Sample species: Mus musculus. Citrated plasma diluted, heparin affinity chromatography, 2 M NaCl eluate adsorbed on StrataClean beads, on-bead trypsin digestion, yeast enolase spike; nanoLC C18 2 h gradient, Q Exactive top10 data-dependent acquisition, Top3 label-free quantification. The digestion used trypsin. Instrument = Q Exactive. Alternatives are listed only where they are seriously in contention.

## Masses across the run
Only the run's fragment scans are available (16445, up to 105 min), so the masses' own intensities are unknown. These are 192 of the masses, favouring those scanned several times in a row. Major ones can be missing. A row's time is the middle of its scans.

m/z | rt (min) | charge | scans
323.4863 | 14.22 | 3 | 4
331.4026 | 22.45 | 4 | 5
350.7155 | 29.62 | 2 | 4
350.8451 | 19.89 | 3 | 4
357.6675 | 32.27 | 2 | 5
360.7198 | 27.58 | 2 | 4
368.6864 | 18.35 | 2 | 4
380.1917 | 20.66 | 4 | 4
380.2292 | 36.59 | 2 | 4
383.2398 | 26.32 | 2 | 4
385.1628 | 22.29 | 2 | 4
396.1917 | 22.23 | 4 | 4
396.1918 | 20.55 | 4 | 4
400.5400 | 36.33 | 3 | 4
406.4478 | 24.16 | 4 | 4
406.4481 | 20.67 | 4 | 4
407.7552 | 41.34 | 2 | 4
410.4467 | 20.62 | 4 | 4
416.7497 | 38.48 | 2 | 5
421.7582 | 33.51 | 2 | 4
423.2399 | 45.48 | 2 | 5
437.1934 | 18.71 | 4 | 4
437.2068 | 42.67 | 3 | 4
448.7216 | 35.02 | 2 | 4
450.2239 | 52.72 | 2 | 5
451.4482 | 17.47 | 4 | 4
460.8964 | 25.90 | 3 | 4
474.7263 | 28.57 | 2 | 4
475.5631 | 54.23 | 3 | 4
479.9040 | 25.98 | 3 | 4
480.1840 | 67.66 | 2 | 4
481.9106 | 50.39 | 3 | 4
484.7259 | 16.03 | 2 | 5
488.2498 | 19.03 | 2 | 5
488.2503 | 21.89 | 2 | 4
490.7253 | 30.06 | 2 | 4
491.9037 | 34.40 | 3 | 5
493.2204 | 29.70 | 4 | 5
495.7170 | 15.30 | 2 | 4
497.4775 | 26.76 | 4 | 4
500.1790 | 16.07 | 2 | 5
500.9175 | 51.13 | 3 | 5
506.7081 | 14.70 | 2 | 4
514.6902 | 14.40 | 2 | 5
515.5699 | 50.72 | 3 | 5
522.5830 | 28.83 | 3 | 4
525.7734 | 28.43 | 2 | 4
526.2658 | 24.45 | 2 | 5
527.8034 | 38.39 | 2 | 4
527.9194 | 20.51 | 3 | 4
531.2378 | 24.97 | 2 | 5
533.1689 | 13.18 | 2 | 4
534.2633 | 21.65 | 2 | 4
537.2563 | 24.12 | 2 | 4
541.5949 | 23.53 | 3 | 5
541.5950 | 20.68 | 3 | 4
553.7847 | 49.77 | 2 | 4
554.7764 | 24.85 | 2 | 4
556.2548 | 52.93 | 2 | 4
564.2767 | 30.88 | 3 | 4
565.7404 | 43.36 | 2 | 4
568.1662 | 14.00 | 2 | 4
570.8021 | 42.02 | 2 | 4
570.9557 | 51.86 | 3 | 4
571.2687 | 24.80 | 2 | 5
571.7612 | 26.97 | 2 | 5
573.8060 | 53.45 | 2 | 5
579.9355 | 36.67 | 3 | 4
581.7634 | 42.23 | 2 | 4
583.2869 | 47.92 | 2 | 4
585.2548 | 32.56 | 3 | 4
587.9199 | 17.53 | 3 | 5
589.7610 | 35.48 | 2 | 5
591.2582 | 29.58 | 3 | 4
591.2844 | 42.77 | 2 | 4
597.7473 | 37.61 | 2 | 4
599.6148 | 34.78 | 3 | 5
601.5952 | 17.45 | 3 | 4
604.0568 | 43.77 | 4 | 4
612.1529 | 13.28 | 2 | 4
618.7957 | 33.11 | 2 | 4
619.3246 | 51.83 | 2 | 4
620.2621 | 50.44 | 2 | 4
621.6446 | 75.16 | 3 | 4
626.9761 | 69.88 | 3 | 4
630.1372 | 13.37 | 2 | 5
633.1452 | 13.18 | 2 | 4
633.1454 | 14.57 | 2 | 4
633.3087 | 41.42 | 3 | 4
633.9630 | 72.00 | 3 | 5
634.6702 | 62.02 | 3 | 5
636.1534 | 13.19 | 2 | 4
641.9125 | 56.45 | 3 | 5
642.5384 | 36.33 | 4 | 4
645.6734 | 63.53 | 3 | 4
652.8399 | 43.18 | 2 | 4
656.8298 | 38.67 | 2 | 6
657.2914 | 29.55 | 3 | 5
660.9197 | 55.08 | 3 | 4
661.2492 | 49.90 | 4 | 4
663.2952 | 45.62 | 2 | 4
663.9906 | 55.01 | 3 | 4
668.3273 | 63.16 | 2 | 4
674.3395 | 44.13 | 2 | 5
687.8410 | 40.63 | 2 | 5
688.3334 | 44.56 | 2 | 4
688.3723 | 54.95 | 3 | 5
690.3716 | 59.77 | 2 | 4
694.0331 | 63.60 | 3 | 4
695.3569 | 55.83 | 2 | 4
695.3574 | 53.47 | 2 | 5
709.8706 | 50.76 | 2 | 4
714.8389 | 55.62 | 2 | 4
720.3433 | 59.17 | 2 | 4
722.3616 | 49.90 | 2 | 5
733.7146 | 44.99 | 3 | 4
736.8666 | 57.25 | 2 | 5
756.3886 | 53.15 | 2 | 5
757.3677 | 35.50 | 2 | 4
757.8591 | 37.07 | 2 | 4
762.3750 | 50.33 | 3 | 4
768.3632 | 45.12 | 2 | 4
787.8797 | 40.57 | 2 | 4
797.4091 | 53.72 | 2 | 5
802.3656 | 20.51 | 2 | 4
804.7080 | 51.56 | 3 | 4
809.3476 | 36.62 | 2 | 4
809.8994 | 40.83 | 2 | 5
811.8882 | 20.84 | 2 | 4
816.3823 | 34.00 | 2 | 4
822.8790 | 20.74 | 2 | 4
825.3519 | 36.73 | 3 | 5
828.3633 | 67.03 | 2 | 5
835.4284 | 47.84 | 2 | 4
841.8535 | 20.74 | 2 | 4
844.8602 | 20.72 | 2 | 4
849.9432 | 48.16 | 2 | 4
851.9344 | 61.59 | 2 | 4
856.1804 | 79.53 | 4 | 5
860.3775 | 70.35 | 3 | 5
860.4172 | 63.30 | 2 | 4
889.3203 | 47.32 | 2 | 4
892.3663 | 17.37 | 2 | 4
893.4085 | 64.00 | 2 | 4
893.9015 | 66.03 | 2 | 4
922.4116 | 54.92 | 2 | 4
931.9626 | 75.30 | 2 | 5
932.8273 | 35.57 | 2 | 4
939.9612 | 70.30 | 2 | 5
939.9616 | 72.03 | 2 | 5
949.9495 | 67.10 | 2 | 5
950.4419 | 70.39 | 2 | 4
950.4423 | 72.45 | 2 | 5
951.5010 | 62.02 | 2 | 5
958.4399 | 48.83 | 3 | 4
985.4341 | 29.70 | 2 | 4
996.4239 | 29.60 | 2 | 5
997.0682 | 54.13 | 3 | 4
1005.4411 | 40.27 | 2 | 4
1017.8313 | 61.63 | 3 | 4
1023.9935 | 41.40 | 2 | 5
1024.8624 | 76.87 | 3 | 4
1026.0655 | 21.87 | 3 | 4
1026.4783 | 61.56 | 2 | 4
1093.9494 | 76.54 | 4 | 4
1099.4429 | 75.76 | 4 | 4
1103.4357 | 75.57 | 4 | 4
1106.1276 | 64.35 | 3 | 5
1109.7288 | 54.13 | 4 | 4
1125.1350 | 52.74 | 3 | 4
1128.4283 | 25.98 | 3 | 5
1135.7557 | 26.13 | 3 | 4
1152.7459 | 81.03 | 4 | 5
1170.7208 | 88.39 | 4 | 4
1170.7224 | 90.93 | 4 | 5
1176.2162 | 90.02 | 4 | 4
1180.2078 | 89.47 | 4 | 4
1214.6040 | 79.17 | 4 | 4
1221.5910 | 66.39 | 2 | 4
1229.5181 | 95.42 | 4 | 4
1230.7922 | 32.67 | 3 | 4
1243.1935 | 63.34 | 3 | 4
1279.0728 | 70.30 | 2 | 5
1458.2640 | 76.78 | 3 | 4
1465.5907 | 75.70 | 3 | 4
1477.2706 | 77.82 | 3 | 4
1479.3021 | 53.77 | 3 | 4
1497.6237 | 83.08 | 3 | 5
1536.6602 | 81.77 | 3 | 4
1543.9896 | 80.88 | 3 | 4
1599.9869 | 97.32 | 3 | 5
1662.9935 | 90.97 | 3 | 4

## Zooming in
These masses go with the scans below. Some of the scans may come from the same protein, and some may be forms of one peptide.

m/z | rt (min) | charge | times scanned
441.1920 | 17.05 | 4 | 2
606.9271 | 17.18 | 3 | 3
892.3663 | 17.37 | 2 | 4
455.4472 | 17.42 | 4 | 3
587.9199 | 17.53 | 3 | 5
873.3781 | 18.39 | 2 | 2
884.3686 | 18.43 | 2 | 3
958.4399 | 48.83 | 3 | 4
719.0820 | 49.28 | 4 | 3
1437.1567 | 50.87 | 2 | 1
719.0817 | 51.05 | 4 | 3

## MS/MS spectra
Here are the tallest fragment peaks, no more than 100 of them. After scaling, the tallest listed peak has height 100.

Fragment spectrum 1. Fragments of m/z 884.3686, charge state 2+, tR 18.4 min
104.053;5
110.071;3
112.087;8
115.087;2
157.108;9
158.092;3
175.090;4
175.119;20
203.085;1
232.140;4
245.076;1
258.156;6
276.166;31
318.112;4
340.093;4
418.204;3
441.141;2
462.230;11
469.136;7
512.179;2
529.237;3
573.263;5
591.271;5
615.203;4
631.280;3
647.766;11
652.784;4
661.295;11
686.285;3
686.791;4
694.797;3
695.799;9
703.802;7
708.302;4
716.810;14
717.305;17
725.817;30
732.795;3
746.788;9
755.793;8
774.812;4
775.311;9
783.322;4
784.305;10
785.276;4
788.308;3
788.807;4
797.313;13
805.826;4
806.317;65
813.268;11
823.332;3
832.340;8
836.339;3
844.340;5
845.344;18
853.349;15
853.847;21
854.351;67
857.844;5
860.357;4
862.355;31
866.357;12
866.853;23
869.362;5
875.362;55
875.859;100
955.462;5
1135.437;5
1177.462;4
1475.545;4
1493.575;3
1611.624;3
What each peak is: y1 = 175.12 | y2 = 276.17 | y4 = 462.23 | y5 = 591.27 | y8 = 955.46 | y13++ = 725.82 | b2 = 203.09 | b3 = 318.11 | b4 = 469.14 | b8 = 813.27 | b11 = 1177.46 | b14++ = 746.79 | b15++ = 797.31 | y1-H2O = 157.11 | y1-NH3 = 158.09 | y2-H2O = 258.16 | y5-H2O = 573.26 | y13-H2O++ = 716.81 | y13-NH3++ = 717.31 | y14-NH3++ = 774.81 | b14-NH3 = 1475.55 | b15-H2O++ = 788.31 | b15-NH3++ = 788.81 | a2 = 175.09 | a4 = 441.14 | a8 = 785.28 | prec-H2O++ = 875.36 | prec-NH3++ = 875.86 | imm. M = 104.05 | imm. H = 110.07 | imm. R-NH3 = 112.09
Proposed sequence: MADEAGSEAHREGETR + a sodium ion in place of a proton (+21.982 Da) (site open)
Match probability: 90%
Runners-up: none in contention

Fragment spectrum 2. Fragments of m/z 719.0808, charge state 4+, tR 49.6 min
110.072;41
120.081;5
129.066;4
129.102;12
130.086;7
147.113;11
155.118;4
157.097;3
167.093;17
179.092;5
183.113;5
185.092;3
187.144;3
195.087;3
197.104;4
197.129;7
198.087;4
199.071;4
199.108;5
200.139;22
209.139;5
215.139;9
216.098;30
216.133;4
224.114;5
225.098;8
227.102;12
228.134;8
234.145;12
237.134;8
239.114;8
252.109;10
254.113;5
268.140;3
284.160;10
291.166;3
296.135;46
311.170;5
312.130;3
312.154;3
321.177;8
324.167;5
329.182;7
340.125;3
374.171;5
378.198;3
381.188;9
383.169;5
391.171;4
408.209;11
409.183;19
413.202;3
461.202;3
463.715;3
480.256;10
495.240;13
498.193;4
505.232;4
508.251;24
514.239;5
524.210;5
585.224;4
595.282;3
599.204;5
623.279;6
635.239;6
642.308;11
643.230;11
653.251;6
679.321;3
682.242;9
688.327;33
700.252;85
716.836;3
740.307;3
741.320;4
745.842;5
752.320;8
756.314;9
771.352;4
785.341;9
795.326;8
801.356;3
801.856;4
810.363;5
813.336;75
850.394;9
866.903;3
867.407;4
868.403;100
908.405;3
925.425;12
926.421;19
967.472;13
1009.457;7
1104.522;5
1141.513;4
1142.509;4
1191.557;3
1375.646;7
What each peak is: y1 = 147.11 | y2 = 234.15 | y3 = 321.18 | y4 = 408.21 | y5 = 495.24 | y6 = 642.31 | y7 = 771.35 | y8 = 868.40 | y9 = 967.47 | y10 = 1104.52 | y11 = 1191.56 | y13 = 1375.65 | y13++ = 688.33 | y14++ = 745.84 | y15++ = 810.36 | y16++ = 866.90 | b2 = 296.14 | b3 = 383.17 | b4 = 498.19 | b5 = 585.22 | b6 = 700.25 | b7 = 813.34 | b8 = 926.42 | b8++ = 463.72 | b9++ = 514.24 | b10 = 1141.51 | y1-H2O = 129.10 | y1-NH3 = 130.09 | y2-H2O = 216.13 | y8-H2O = 850.39 | y13-H2O++ = 679.32 | y15-H2O++ = 801.36 | y15-NH3++ = 801.86 | b6-H2O = 682.24 | b7-H2O = 795.33 | b8-H2O = 908.41 | b9-H2O = 1009.46 | b9-H2O++ = 505.23 | b13-NH3++ = 741.32 | a2 = 268.14 | a7 = 785.34 | PS-CO internal = 157.10 | PS internal = 185.09 | LT-CO internal = 187.14 | HS-CO internal = 197.10 | VP internal = 197.13 | TN-H2O internal = 198.09 | PE-CO internal = 199.11 | NI-CO internal = 200.14 | HV-CO internal = 209.14 | LT internal = 215.14 | TN internal = 216.10 | HS internal = 225.10 | PE internal = 227.10 | NI internal = 228.13 | HV internal = 237.13 | LTN-H2O internal = 311.17 | SSH internal = 312.13 | SHV internal = 324.17 | LTN internal = 329.18 | HSD internal = 340.13 | PEF internal = 374.17 | PSSH internal = 409.18 | PEFS internal = 461.20 | PSSHV internal = 508.25 | imm. H = 110.07 | imm. F = 120.08 | y16++ 13C = 867.41 | b10 13C = 1142.51
Proposed sequence: [Carbamidomethyl]-THSDSDILTNIEDPSSHVPEFSSSSK
Match probability: 50%
Runners-up: TH[Carbamidomethyl]SDSDILTNIEDPSSHVPEFSSSSK, probability 25%; another sequence or form, probability 25%
The fragments leave the site open.

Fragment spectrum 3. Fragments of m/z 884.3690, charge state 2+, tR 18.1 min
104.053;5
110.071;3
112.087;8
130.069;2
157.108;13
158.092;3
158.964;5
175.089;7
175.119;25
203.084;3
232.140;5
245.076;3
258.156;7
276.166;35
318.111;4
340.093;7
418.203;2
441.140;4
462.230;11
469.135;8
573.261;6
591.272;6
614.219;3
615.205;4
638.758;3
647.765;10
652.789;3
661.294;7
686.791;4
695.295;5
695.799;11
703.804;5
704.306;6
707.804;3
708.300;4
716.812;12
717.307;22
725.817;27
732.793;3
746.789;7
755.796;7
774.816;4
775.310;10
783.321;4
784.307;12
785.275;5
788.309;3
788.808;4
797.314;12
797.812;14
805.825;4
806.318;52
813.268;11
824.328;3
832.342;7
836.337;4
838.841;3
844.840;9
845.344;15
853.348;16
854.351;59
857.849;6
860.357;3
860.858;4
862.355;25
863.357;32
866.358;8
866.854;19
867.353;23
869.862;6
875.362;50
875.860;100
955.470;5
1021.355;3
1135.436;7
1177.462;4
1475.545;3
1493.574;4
The same precursor as scan 1 and at about the same time. A modification may sit on another residue here, which would move the fragments between the two sites. Recurring here: scan 1's b11, b14++, b15++, y1, y2, y4, y5 and y8.
What each peak is: y1 = 175.12 | y2 = 276.17 | y4 = 462.23 | y5 = 591.27 | y8 = 955.47 | b2 = 203.08 | b3 = 340.09 | b4 = 469.14 | b8 = 813.27 | b10 = 1021.36 | b11 = 1177.46 | b14++ = 746.79 | b15++ = 797.31 | y1-H2O = 157.11 | y1-NH3 = 158.09 | y2-H2O = 258.16 | y5-H2O = 573.26 | y14-NH3++ = 774.82 | b14-NH3 = 1475.55 | b15-H2O++ = 788.31 | a2 = 175.09 | a4 = 441.14 | a8 = 785.28 | prec-H2O++ = 875.36 | prec-NH3++ = 875.86 | imm. M = 104.05 | imm. H = 110.07 | imm. R-NH3 = 112.09 | b15-H2O++ 13C = 788.81 | b15++ 13C = 797.81
Proposed sequence: MADEAGSEAHREGETR plus a sodium ion in place of a proton (+21.982 Da), site not determined
Match probability: 90%
Runners-up: none in contention

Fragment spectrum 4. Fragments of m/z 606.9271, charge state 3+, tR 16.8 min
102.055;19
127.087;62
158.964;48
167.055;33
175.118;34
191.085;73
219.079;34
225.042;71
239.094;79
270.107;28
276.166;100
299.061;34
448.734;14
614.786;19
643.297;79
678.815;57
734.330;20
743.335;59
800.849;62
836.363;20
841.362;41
What each peak is: y1 = 175.12 | y2 = 276.17 | y10++ = 614.79 | y11++ = 643.30 | y12++ = 678.82 | y13++ = 743.34 | y14++ = 800.85 | y15++ = 836.36 | b2 = 219.08 | y13-H2O++ = 734.33 | b3-CH4SO = 270.11 | a2 = 191.09 | imm. E = 102.06
Proposed sequence: M[Oxidation]ADEAGSEAH[Carbamidomethyl]REGETR
Match probability: 40%
Runners-up: M[Oxidation]ADEAGSE[Carbamidomethyl]AHREGETR, probability 10%; M[Oxidation]ADEAGSEAHRE[Carbamidomethyl]GETR, probability 10%; M[Oxidation]ADEAGSEAHREGE[Carbamidomethyl]TR, probability 10%; another sequence or form, probability 30%
The fragments leave the site open.

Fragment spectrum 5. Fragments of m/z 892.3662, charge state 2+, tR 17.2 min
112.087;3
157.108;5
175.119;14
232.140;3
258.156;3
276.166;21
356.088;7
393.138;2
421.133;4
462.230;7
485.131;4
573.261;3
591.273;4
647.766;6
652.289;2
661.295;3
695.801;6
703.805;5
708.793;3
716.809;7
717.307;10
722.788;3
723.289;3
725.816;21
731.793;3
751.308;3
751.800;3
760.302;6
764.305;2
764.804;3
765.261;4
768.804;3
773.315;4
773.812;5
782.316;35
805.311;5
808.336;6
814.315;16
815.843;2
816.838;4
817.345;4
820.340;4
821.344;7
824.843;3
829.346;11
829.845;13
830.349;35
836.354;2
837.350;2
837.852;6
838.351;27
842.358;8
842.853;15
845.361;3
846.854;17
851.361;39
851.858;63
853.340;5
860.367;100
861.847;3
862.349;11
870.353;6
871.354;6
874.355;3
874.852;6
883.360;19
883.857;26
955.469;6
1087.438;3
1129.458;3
What each peak is: y1 = 175.12 | y2 = 276.17 | y4 = 462.23 | y5 = 591.27 | y8 = 955.47 | b3 = 356.09 | b4 = 485.13 | b15++ = 805.31 | y1-H2O = 157.11 | y2-H2O = 258.16 | y5-H2O = 573.26 | b4-CH4SO = 421.13 | b8-CH4SO = 765.26 | b11-CH4SO = 1129.46 | prec-CH4SO++ = 860.37 | prec-H2O++ = 883.36 | prec-NH3++ = 883.86 | imm. R-NH3 = 112.09
Proposed sequence: M[Oxidation]ADEAGSEAHREGETR with a sodium ion in place of a proton (+21.982 Da); the site is not settled
Match probability: 40%
Runners-up: another sequence or form, probability 60%

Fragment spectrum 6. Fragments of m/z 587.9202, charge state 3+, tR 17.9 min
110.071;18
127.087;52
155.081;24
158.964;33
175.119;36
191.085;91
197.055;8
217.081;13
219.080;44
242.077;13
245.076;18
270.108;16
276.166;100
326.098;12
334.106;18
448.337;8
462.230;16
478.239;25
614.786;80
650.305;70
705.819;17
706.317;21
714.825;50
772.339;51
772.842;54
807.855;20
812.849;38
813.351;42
Compared with scan 1, the neutral mass is about 5.98 Da lighter. Shared peaks include that scan's y1, y2 and y4.
What each peak is: y1 = 175.12 | y2 = 276.17 | y4 = 462.23 | y8++ = 478.24 | y11++ = 614.79 | y12++ = 650.31 | y13++ = 714.83 | y14++ = 772.34 | y15++ = 807.86 | b2 = 219.08 | b3 = 334.11 | y13-H2O++ = 705.82 | y13-NH3++ = 706.32 | b2-CH4SO = 155.08 | b3-CH4SO = 270.11 | a2 = 191.09 | SE internal = 217.08 | DE internal = 245.08 | imm. H = 110.07 | y14++ 13C = 772.84
Proposed sequence: M[Oxidation]ADEAGSEAHREGETR
Match probability: 99%
Runners-up: none in contention

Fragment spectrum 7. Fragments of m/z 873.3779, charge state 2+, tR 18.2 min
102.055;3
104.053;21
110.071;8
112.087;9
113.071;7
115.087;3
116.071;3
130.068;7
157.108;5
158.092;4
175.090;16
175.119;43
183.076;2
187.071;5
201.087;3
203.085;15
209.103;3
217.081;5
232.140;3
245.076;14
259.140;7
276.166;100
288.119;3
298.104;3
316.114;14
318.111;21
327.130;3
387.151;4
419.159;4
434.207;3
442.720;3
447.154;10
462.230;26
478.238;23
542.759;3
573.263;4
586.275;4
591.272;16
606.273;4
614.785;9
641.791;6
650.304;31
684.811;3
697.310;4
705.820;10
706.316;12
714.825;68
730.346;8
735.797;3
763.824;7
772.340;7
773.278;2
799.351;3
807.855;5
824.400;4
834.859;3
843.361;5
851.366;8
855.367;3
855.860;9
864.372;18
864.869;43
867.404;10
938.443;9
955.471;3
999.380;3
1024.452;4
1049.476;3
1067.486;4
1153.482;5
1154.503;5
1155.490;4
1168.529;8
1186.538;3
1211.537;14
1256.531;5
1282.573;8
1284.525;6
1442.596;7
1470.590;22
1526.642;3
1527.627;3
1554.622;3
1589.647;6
Relative to scan 6, this peptide measures about 16.00 Da lighter. The peaks in common include scan 6's y2, y4, y8++, y11++, y12++, y13++, y14++ and y15++. Shifted by that mass: scan 6's b2 to 203.09, b3 to 318.11.
What each peak is: y1 = 175.12 | y2 = 276.17 | y4 = 462.23 | y5 = 591.27 | y8 = 955.47 | y8++ = 478.24 | y9++ = 542.76 | y10++ = 586.28 | y11++ = 614.79 | y12++ = 650.30 | y13++ = 714.83 | y14++ = 772.34 | y15++ = 807.86 | b2 = 203.09 | b3 = 318.11 | b4 = 447.15 | b10 = 999.38 | b11 = 1155.49 | b12 = 1284.53 | b14 = 1470.59 | b14++ = 735.80 | y1-H2O = 157.11 | y1-NH3 = 158.09 | y2-NH3 = 259.14 | y5-H2O = 573.26 | y6-NH3 = 730.35 | y7-NH3 = 867.40 | y8-NH3 = 938.44 | y9-NH3 = 1067.49 | y11-NH3 = 1211.54 | y11-NH3++ = 606.27 | y12-NH3 = 1282.57 | y12-NH3++ = 641.79 | y13-H2O++ = 705.82 | y13-NH3++ = 706.32 | y14-NH3 = 1526.64 | y14-NH3++ = 763.82 | y15-NH3++ = 799.35 | b8-H2O = 773.28 | b15-NH3 = 1554.62 | a2 = 175.09 | a4 = 419.16 | a12 = 1256.53 | a14 = 1442.60 | prec-H2O++ = 864.37 | prec-NH3++ = 864.87 | EA-H2O internal = 183.08 | AD internal = 187.07 | EA internal = 201.09 | AH internal = 209.10 | SE internal = 217.08 | DE internal = 245.08 | SEA internal = 288.12 | ADE-H2O internal = 298.10 | ADE internal = 316.11 | ADEA internal = 387.15 | imm. E = 102.06 | imm. M = 104.05 | imm. H = 110.07 | imm. R-NH3 = 112.09
Proposed sequence: MADEAGSEAHREGETR
Match probability: 99%
Runners-up: none in contention

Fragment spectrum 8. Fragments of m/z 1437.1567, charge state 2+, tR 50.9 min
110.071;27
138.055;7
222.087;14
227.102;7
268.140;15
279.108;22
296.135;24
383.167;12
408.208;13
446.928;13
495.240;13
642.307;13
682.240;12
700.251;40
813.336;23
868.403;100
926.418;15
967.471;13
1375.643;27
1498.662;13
What each peak is: y4 = 408.21 | y5 = 495.24 | y6 = 642.31 | y8 = 868.40 | y9 = 967.47 | y13 = 1375.64 | b2 = 296.14 | b3 = 383.17 | b6 = 700.25 | b7 = 813.34 | b8 = 926.42 | b13 = 1498.66 | b6-H2O = 682.24 | a2 = 268.14 | PE internal = 227.10 | imm. H = 110.07
Proposed sequence: [Carbamidomethyl]-THSDSDILTNIEDPSSHVPEFSSSSK
Match probability: 30%
Runners-up: TH[Carbamidomethyl]SDSDILTNIEDPSSHVPEFSSSSK, probability 10%; another sequence or form, probability 60%
The fragments leave the site open.

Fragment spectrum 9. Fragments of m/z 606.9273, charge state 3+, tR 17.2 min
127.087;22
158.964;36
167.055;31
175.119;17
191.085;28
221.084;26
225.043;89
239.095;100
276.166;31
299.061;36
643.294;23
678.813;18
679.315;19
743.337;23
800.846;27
What each peak is: y1 = 175.12 | y2 = 276.17 | y11++ = 643.29 | y12++ = 678.81 | y13++ = 743.34 | y14++ = 800.85 | a2 = 191.09 | y12++ 13C = 679.32
Proposed sequence: M[Oxidation]ADEAGSEAH[Carbamidomethyl]REGETR
Match probability: 20%
Runners-up: M[Oxidation]ADEAGSE[Carbamidomethyl]AHREGETR, probability 5%; M[Oxidation]ADEAGSEAHRE[Carbamidomethyl]GETR, probability 5%; M[Oxidation]ADEAGSEAHREGE[Carbamidomethyl]TR, probability 5%; another sequence or form, probability 65%
The fragments leave the site open.

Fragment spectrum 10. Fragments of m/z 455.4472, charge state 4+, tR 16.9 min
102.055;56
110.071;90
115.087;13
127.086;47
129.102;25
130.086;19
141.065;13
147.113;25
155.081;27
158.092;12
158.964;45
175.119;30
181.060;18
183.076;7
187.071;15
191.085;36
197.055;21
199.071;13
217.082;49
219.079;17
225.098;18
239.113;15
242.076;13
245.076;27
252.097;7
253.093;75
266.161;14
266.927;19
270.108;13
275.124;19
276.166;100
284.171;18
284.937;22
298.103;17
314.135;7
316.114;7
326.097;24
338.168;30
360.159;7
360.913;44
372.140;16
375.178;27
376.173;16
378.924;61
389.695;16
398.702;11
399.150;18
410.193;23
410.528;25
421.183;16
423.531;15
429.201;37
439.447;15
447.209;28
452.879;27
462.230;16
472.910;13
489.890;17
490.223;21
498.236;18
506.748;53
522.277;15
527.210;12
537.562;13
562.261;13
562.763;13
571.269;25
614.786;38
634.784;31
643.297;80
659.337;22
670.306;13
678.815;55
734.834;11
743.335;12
Relative to scan 6, this peptide measures about 57.02 Da heavier. Shared peaks include scan 6's b2, y1, y2 and y4. Moved by the same mass, divided by the ion's charge: that scan's y8++ to 506.75, y11++ to 643.30, y12++ to 678.82, y13++ to 743.34.
What each peak is: y1 = 175.12 | y2 = 276.17 | y4 = 462.23 | y8++ = 506.75 | y8+++ = 338.17 | y9++ = 571.27 | y10++ = 614.79 | y10+++ = 410.19 | y11++ = 643.30 | y11+++ = 429.20 | y12++ = 678.82 | y12+++ = 452.88 | y13++ = 743.34 | b2 = 219.08 | y1-NH3 = 158.09 | y8-NH3++ = 498.24 | y9-H2O++ = 562.26 | y11-NH3++ = 634.78 | y12-NH3++ = 670.31 | b2-CH4SO = 155.08 | b3-CH4SO = 270.11 | b4-CH4SO = 399.15 | b6-CH4SO = 527.21 | a2 = 191.09 | prec-CH4SO++++ = 439.45 | AD internal = 187.07 | SE-H2O internal = 199.07 | SE internal = 217.08 | DE internal = 245.08 | ADE-H2O internal = 298.10 | ADE internal = 316.11 | imm. E = 102.06 | imm. H = 110.07 | y10+++ 13C = 410.53 | y9-H2O++ 13C = 562.76
Proposed sequence: M[Oxidation]ADEAGSEAH[Carbamidomethyl]REGETR
Match probability: 55%
Runners-up: M[Oxidation]ADEAGSEAHRE[Carbamidomethyl]GETR, probability 15%; another sequence or form, probability 30%
The fragments leave the site open.

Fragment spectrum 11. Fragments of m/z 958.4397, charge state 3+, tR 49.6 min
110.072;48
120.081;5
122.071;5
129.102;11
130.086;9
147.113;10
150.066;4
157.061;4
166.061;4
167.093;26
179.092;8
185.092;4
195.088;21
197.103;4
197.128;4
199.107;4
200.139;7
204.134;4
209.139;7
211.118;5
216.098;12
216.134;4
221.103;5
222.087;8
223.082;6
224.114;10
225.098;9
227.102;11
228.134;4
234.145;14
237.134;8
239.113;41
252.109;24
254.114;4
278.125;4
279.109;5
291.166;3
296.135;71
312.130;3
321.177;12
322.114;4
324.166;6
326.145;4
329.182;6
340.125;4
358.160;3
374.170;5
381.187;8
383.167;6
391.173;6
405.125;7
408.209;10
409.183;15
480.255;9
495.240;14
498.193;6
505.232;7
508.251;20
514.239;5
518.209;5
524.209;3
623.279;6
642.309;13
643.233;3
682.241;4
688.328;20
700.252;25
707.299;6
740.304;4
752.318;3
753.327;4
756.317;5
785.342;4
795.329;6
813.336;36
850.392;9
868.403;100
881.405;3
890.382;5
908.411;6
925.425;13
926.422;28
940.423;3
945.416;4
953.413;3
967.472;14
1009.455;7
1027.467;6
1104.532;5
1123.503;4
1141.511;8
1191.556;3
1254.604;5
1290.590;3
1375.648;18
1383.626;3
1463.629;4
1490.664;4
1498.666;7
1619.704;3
What each peak is: y1 = 147.11 | y2 = 234.15 | y3 = 321.18 | y4 = 408.21 | y5 = 495.24 | y6 = 642.31 | y8 = 868.40 | y9 = 967.47 | y10 = 1104.53 | y11 = 1191.56 | y13 = 1375.65 | y13++ = 688.33 | y14 = 1490.66 | y15 = 1619.70 | b2 = 296.14 | b3 = 383.17 | b4 = 498.19 | b6 = 700.25 | b7 = 813.34 | b8 = 926.42 | b9 = 1027.47 | b9++ = 514.24 | b10 = 1141.51 | b11 = 1254.60 | b12 = 1383.63 | b13 = 1498.67 | y1-H2O = 129.10 | y1-NH3 = 130.09 | y2-H2O = 216.13 | y8-H2O = 850.39 | b2-H2O = 278.13 | b6-H2O = 682.24 | b7-H2O = 795.33 | b8-H2O = 908.41 | b9-H2O = 1009.46 | b9-H2O++ = 505.23 | b10-H2O = 1123.50 | b17-NH3++ = 945.42 | a7 = 785.34 | PS internal = 185.09 | HS-CO internal = 197.10 | VP internal = 197.13 | PE-CO internal = 199.11 | NI-CO internal = 200.14 | HV-CO internal = 209.14 | TN internal = 216.10 | HS internal = 225.10 | PE internal = 227.10 | NI internal = 228.13 | HV internal = 237.13 | SSH internal = 312.13 | HSD-H2O internal = 322.11 | SHV internal = 324.17 | LTN internal = 329.18 | HSD internal = 340.13 | IED internal = 358.16 | PEF internal = 374.17 | SDSD internal = 405.13 | PSSH internal = 409.18 | PSSHV internal = 508.25 | imm. H = 110.07 | imm. F = 120.08
Proposed sequence: [Carbamidomethyl]-THSDSDILTNIEDPSSHVPEFSSSSK
Match probability: 60%
Runners-up: TH[Carbamidomethyl]SDSDILTNIEDPSSHVPEFSSSSK, probability 15%; another sequence or form, probability 25%
The fragments leave the site open.

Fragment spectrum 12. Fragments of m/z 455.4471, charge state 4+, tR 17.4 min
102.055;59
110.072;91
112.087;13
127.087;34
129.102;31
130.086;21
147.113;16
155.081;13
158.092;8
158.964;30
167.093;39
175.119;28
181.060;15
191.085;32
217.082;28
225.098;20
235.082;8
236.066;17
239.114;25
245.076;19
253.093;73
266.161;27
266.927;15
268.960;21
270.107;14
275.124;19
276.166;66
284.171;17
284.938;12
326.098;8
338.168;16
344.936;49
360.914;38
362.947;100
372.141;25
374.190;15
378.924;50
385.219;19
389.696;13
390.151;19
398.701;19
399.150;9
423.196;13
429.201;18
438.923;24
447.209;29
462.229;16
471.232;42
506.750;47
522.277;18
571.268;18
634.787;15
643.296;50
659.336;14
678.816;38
Compared with scan 6, this peptide measures about 57.02 Da heavier. The peaks in common include that scan's y1, y2 and y4. Shifted by that mass, divided by the ion's charge: that scan's y8++ to 506.75, y11++ to 643.30, y12++ to 678.82.
What each peak is: y1 = 175.12 | y2 = 276.17 | y4 = 462.23 | y6++ = 374.19 | y7++ = 471.23 | y8++ = 506.75 | y8+++ = 338.17 | y9++ = 571.27 | y11++ = 643.30 | y11+++ = 429.20 | y12++ = 678.82 | y1-NH3 = 158.09 | y11-NH3++ = 634.79 | b2-CH4SO = 155.08 | b3-CH4SO = 270.11 | b4-CH4SO = 399.15 | a2 = 191.09 | imm. E = 102.06 | imm. H = 110.07 | imm. R-NH3 = 112.09
Proposed sequence: M[Oxidation]ADEAGSEAH[Carbamidomethyl]REGETR
Match probability: 70%
Runners-up: another sequence or form, probability 30%

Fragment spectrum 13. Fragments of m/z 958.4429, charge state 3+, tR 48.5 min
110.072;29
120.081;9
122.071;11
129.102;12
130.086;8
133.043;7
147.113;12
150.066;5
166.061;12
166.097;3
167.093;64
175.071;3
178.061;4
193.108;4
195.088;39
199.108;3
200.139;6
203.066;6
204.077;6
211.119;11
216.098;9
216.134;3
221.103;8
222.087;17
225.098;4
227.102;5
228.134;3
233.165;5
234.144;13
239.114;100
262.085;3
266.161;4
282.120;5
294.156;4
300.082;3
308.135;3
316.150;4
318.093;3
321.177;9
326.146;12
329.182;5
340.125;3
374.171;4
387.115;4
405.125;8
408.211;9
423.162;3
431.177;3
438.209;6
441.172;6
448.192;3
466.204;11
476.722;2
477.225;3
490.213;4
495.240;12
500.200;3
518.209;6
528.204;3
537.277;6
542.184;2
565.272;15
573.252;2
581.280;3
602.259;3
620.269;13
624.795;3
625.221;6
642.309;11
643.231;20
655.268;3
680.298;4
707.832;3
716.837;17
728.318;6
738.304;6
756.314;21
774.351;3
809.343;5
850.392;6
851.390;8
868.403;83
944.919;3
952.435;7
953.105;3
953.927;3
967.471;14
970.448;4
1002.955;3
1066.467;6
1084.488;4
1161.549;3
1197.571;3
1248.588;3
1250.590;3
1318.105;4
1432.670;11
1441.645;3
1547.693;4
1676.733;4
What each peak is: y1 = 147.11 | y2 = 234.14 | y3 = 321.18 | y4 = 408.21 | y5 = 495.24 | y6 = 642.31 | y8 = 868.40 | y9 = 967.47 | y10 = 1161.55 | y10++ = 581.28 | y11 = 1248.59 | y11++ = 624.80 | y13 = 1432.67 | y13++ = 716.84 | y14 = 1547.69 | y14++ = 774.35 | y15 = 1676.73 | y17++ = 952.44 | y18++ = 1002.96 | y24++ = 1318.11 | b2 = 239.11 | b3 = 326.15 | b4 = 441.17 | b5 = 528.20 | b6 = 643.23 | b7 = 756.31 | b9 = 970.45 | b10 = 1084.49 | b11 = 1197.57 | b13 = 1441.65 | b17++ = 953.93 | y1-H2O = 129.10 | y1-NH3 = 130.09 | y2-H2O = 216.13 | y5-H2O = 477.23 | y8-H2O = 850.39 | y13-H2O++ = 707.83 | b2-H2O = 221.10 | b3-H2O = 308.14 | b4-H2O = 423.16 | b6-H2O = 625.22 | b7-H2O = 738.30 | b8-H2O = 851.39 | b9-H2O++ = 476.72 | b17-H2O++ = 944.92 | a2 = 211.12 | a7 = 728.32 | SS internal = 175.07 | PE-CO internal = 199.11 | NI-CO internal = 200.14 | SD internal = 203.07 | TN internal = 216.10 | HS internal = 225.10 | PE internal = 227.10 | NI internal = 228.13 | H[Carbamidomethyl]V-CO internal = 266.16 | SH[Carbamidomethyl] internal = 282.12 | H[Carbamidomethyl]V internal = 294.16 | DSD-H2O internal = 300.08 | SDI internal = 316.15 | DSD internal = 318.09 | LTN internal = 329.18 | HSD internal = 340.13 | PEF internal = 374.17 | SDSD internal = 405.13 | DSDI internal = 431.18 | PSSH[Carbamidomethyl] internal = 466.20 | PSSH[Carbamidomethyl]V internal = 565.27 | imm. H = 110.07 | imm. F = 120.08
Proposed sequence: THSDSDILTNIEDPSSH[Carbamidomethyl]VPEFSSSSK
Match probability: 90%
Runners-up: none in contention

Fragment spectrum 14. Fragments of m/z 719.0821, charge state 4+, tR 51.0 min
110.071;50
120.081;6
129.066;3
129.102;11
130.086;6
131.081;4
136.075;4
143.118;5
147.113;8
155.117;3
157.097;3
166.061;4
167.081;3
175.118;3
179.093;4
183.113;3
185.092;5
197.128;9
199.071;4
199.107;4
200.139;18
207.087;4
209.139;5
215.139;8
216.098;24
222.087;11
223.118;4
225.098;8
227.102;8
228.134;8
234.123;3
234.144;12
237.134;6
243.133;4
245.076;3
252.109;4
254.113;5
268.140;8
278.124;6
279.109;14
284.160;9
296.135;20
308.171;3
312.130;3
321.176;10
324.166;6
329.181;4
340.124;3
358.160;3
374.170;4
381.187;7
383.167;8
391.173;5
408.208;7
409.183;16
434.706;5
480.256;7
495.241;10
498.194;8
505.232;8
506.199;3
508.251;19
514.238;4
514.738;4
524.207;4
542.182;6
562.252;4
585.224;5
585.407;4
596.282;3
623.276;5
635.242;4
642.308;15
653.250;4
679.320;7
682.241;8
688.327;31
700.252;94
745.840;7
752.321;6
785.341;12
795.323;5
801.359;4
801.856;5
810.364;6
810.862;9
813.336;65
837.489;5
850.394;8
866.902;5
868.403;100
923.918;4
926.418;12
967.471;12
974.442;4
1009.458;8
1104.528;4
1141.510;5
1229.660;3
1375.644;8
Same neutral mass as scan 13, at another charge, but 3 min later. A modification may sit on another residue here, which would move the fragments between the two sites. Recurring here: that scan's y1, y2, y3, y4, y5, y6, y8 and y9.
What each peak is: y1 = 147.11 | y2 = 234.14 | y3 = 321.18 | y4 = 408.21 | y5 = 495.24 | y6 = 642.31 | y8 = 868.40 | y8++ = 434.71 | y9 = 967.47 | y10 = 1104.53 | y11++ = 596.28 | y13 = 1375.64 | y13++ = 688.33 | y14++ = 745.84 | y15++ = 810.36 | y16++ = 866.90 | y17++ = 923.92 | y18++ = 974.44 | b2 = 296.14 | b3 = 383.17 | b4 = 498.19 | b5 = 585.22 | b6 = 700.25 | b7 = 813.34 | b8 = 926.42 | b9++ = 514.24 | b10 = 1141.51 | y1-H2O = 129.10 | y1-NH3 = 130.09 | y8-H2O = 850.39 | y13-H2O++ = 679.32 | y15-H2O++ = 801.36 | b2-H2O = 278.12 | b6-H2O = 682.24 | b7-H2O = 795.32 | b9-H2O = 1009.46 | b9-H2O++ = 505.23 | b10-H2O++ = 562.25 | a1 = 131.08 | a2 = 268.14 | a7 = 785.34 | PS-CO internal = 157.10 | PS-H2O internal = 167.08 | PS internal = 185.09 | VP internal = 197.13 | PE-CO internal = 199.11 | NI-CO internal = 200.14 | HS-H2O internal = 207.09 | HV-CO internal = 209.14 | LT internal = 215.14 | TN internal = 216.10 | HS internal = 225.10 | PE internal = 227.10 | NI internal = 228.13 | HV internal = 237.13 | IE internal = 243.13 | ED internal = 245.08 | SSH internal = 312.13 | SHV internal = 324.17 | LTN internal = 329.18 | HSD internal = 340.12 | IED internal = 358.16 | PEF internal = 374.17 | PSSH internal = 409.18 | PSSHV internal = 508.25 | imm. H = 110.07 | imm. F = 120.08 | b9++ 13C = 514.74 | y15-H2O++ 13C = 801.86 | y15++ 13C = 810.86
Proposed sequence: [Carbamidomethyl]-THSDSDILTNIEDPSSHVPEFSSSSK
Match probability: 50%
Runners-up: TH[Carbamidomethyl]SDSDILTNIEDPSSHVPEFSSSSK, probability 20%; another sequence or form, probability 30%
The fragments leave the site open.

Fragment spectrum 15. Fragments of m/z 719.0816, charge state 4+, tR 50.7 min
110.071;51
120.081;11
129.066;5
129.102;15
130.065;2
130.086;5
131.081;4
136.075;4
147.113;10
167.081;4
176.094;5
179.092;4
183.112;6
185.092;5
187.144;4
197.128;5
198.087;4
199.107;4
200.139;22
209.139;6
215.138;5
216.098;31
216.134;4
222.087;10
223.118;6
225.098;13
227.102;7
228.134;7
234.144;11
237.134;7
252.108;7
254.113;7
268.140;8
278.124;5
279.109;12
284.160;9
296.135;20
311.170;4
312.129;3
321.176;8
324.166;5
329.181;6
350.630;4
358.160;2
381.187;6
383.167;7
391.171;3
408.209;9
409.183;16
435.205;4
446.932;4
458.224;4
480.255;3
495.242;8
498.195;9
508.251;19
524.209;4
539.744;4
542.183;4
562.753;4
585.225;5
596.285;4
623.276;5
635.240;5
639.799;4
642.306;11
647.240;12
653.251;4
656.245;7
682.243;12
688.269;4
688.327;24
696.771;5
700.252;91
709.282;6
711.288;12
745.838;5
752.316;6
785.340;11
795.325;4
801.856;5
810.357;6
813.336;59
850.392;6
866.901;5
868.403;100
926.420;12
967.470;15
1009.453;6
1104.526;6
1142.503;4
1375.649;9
The same neutral mass as scan 13, at another charge, but 2 min later. A modification may sit on another residue here, which would move the fragments between the two sites. The peaks in common include that scan's y1, y2, y3, y4, y5, y6, y8 and y9.
What each peak is: y1 = 147.11 | y2 = 234.14 | y3 = 321.18 | y4 = 408.21 | y5 = 495.24 | y6 = 642.31 | y8 = 868.40 | y9 = 967.47 | y10 = 1104.53 | y11++ = 596.29 | y12++ = 639.80 | y13 = 1375.65 | y13++ = 688.33 | y14++ = 745.84 | y15++ = 810.36 | y16++ = 866.90 | b2 = 296.14 | b3 = 383.17 | b4 = 498.20 | b5 = 585.23 | b6 = 700.25 | b6++ = 350.63 | b7 = 813.34 | b8 = 926.42 | y1-H2O = 129.10 | y1-NH3 = 130.09 | y2-H2O = 216.13 | y8-H2O = 850.39 | b2-H2O = 278.12 | b6-H2O = 682.24 | b7-H2O = 795.33 | b9-H2O = 1009.45 | a1 = 131.08 | a2 = 268.14 | a7 = 785.34 | PS-H2O internal = 167.08 | PS internal = 185.09 | LT-CO internal = 187.14 | VP internal = 197.13 | TN-H2O internal = 198.09 | PE-CO internal = 199.11 | NI-CO internal = 200.14 | HV-CO internal = 209.14 | LT internal = 215.14 | TN internal = 216.10 | HS internal = 225.10 | PE internal = 227.10 | NI internal = 228.13 | HV internal = 237.13 | LTN-H2O internal = 311.17 | SSH internal = 312.13 | SHV internal = 324.17 | LTN internal = 329.18 | IED internal = 358.16 | PSSH internal = 409.18 | TNIE internal = 458.22 | PSSHV internal = 508.25 | imm. H = 110.07 | imm. F = 120.08
Proposed sequence: [Carbamidomethyl]-THSDSDILTNIEDPSSHVPEFSSSSK
Match probability: 55%
Runners-up: TH[Carbamidomethyl]SDSDILTNIEDPSSHVPEFSSSSK, probability 15%; another sequence or form, probability 30%
The fragments leave the site open.

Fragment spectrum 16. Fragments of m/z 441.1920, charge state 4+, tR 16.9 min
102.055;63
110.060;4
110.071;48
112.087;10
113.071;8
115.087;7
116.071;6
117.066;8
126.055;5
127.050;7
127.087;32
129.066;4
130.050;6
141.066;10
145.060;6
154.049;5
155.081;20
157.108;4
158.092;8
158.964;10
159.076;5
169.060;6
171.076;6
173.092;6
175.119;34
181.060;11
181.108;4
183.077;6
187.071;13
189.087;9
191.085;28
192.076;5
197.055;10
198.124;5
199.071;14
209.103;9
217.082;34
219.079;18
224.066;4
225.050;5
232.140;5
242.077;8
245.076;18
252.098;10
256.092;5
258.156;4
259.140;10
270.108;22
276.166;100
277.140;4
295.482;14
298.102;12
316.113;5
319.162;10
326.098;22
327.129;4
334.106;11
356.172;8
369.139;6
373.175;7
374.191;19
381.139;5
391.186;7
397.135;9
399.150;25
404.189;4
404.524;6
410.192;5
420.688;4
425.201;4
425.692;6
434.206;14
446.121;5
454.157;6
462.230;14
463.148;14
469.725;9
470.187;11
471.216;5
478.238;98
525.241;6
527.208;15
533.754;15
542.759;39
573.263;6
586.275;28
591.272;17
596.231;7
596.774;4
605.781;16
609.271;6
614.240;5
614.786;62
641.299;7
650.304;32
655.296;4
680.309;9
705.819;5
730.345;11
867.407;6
Same neutral mass as scan 6, at another charge. The peaks in common include scan 6's b2, b3, y1, y2, y4, y8++, y11++ and y12++.
What each peak is: y1 = 175.12 | y2 = 276.17 | y4 = 462.23 | y5 = 591.27 | y6++ = 374.19 | y7+++ = 295.48 | y8++ = 478.24 | y8+++ = 319.16 | y9++ = 542.76 | y10++ = 586.28 | y10+++ = 391.19 | y11++ = 614.79 | y11+++ = 410.19 | y12++ = 650.30 | b2 = 219.08 | b3 = 334.11 | b4 = 463.15 | y1-H2O = 157.11 | y1-NH3 = 158.09 | y2-H2O = 258.16 | y2-NH3 = 259.14 | y5-H2O = 573.26 | y6-NH3 = 730.35 | y7-NH3 = 867.41 | y7-NH3++ = 434.21 | y8-NH3++ = 469.73 | y9-H2O++ = 533.75 | y11-H2O++ = 605.78 | y12-H2O++ = 641.30 | y13-H2O++ = 705.82 | b2-CH4SO = 155.08 | b3-CH4SO = 270.11 | b4-CH4SO = 399.15 | b5-CH4SO = 470.19 | b6-CH4SO = 527.21 | b7-CH4SO = 614.24 | a2 = 191.09 | GS-CO internal = 117.07 | GS-H2O internal = 127.05 | AG internal = 129.07 | GS internal = 145.06 | AD-CO internal = 159.08 | AH-CO internal = 181.11 | AD internal = 187.07 | SE-CO internal = 189.09 | SE-H2O internal = 199.07 | AH internal = 209.10 | SE internal = 217.08 | DE internal = 245.08 | ADE-H2O internal = 298.10 | ADE internal = 316.11 | imm. E = 102.06 | imm. H = 110.07 | imm. R-NH3 = 112.09
Proposed sequence: M[Oxidation]ADEAGSEAHREGETR
Match probability: 99%
Runners-up: none in contention

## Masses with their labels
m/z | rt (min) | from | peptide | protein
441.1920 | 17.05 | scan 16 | M[Oxidation]ADEAGSEAHREGETR | Fga
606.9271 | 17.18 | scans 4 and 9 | M[Oxidation]ADEAGSEAH[Carbamidomethyl]REGETR (only a guess) | Fga, if the peptide is right
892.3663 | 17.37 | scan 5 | M[Oxidation]ADEAGSEAHREGETR and a sodium ion in place of a proton (+21.982 Da), position not fixed by the fragments (only a guess) | Fga, if the peptide is right
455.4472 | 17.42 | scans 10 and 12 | M[Oxidation]ADEAGSEAH[Carbamidomethyl]REGETR (uncertain) | Fga, if the peptide is right
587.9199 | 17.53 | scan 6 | M[Oxidation]ADEAGSEAHREGETR | Fga
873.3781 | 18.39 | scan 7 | MADEAGSEAHREGETR | Fga
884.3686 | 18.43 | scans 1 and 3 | MADEAGSEAHREGETR with a sodium ion in place of a proton (+21.982 Da); the site is not settled | Fga
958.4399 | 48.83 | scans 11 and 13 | THSDSDILTNIEDPSSH[Carbamidomethyl]VPEFSSSSK | Fga
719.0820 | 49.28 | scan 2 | [Carbamidomethyl]-THSDSDILTNIEDPSSHVPEFSSSSK (only a guess) | Fga, if the peptide is right
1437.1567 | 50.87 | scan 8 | [Carbamidomethyl]-THSDSDILTNIEDPSSHVPEFSSSSK (only a guess) | Fga, if the peptide is right
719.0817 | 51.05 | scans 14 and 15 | [Carbamidomethyl]-THSDSDILTNIEDPSSHVPEFSSSSK (uncertain) | Fga, if the peptide is right

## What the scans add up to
- Scans 1, 3, 6, 7, 13 and 16: 2 peptides of Fibrinogen alpha chain (Fga, E9PV24). These scans cover residues 486-511 and 525-540 of its 789 residues. Scans 2, 4, 5, 8, 9, 10, 11, 12, 14 and 15 may belong here too.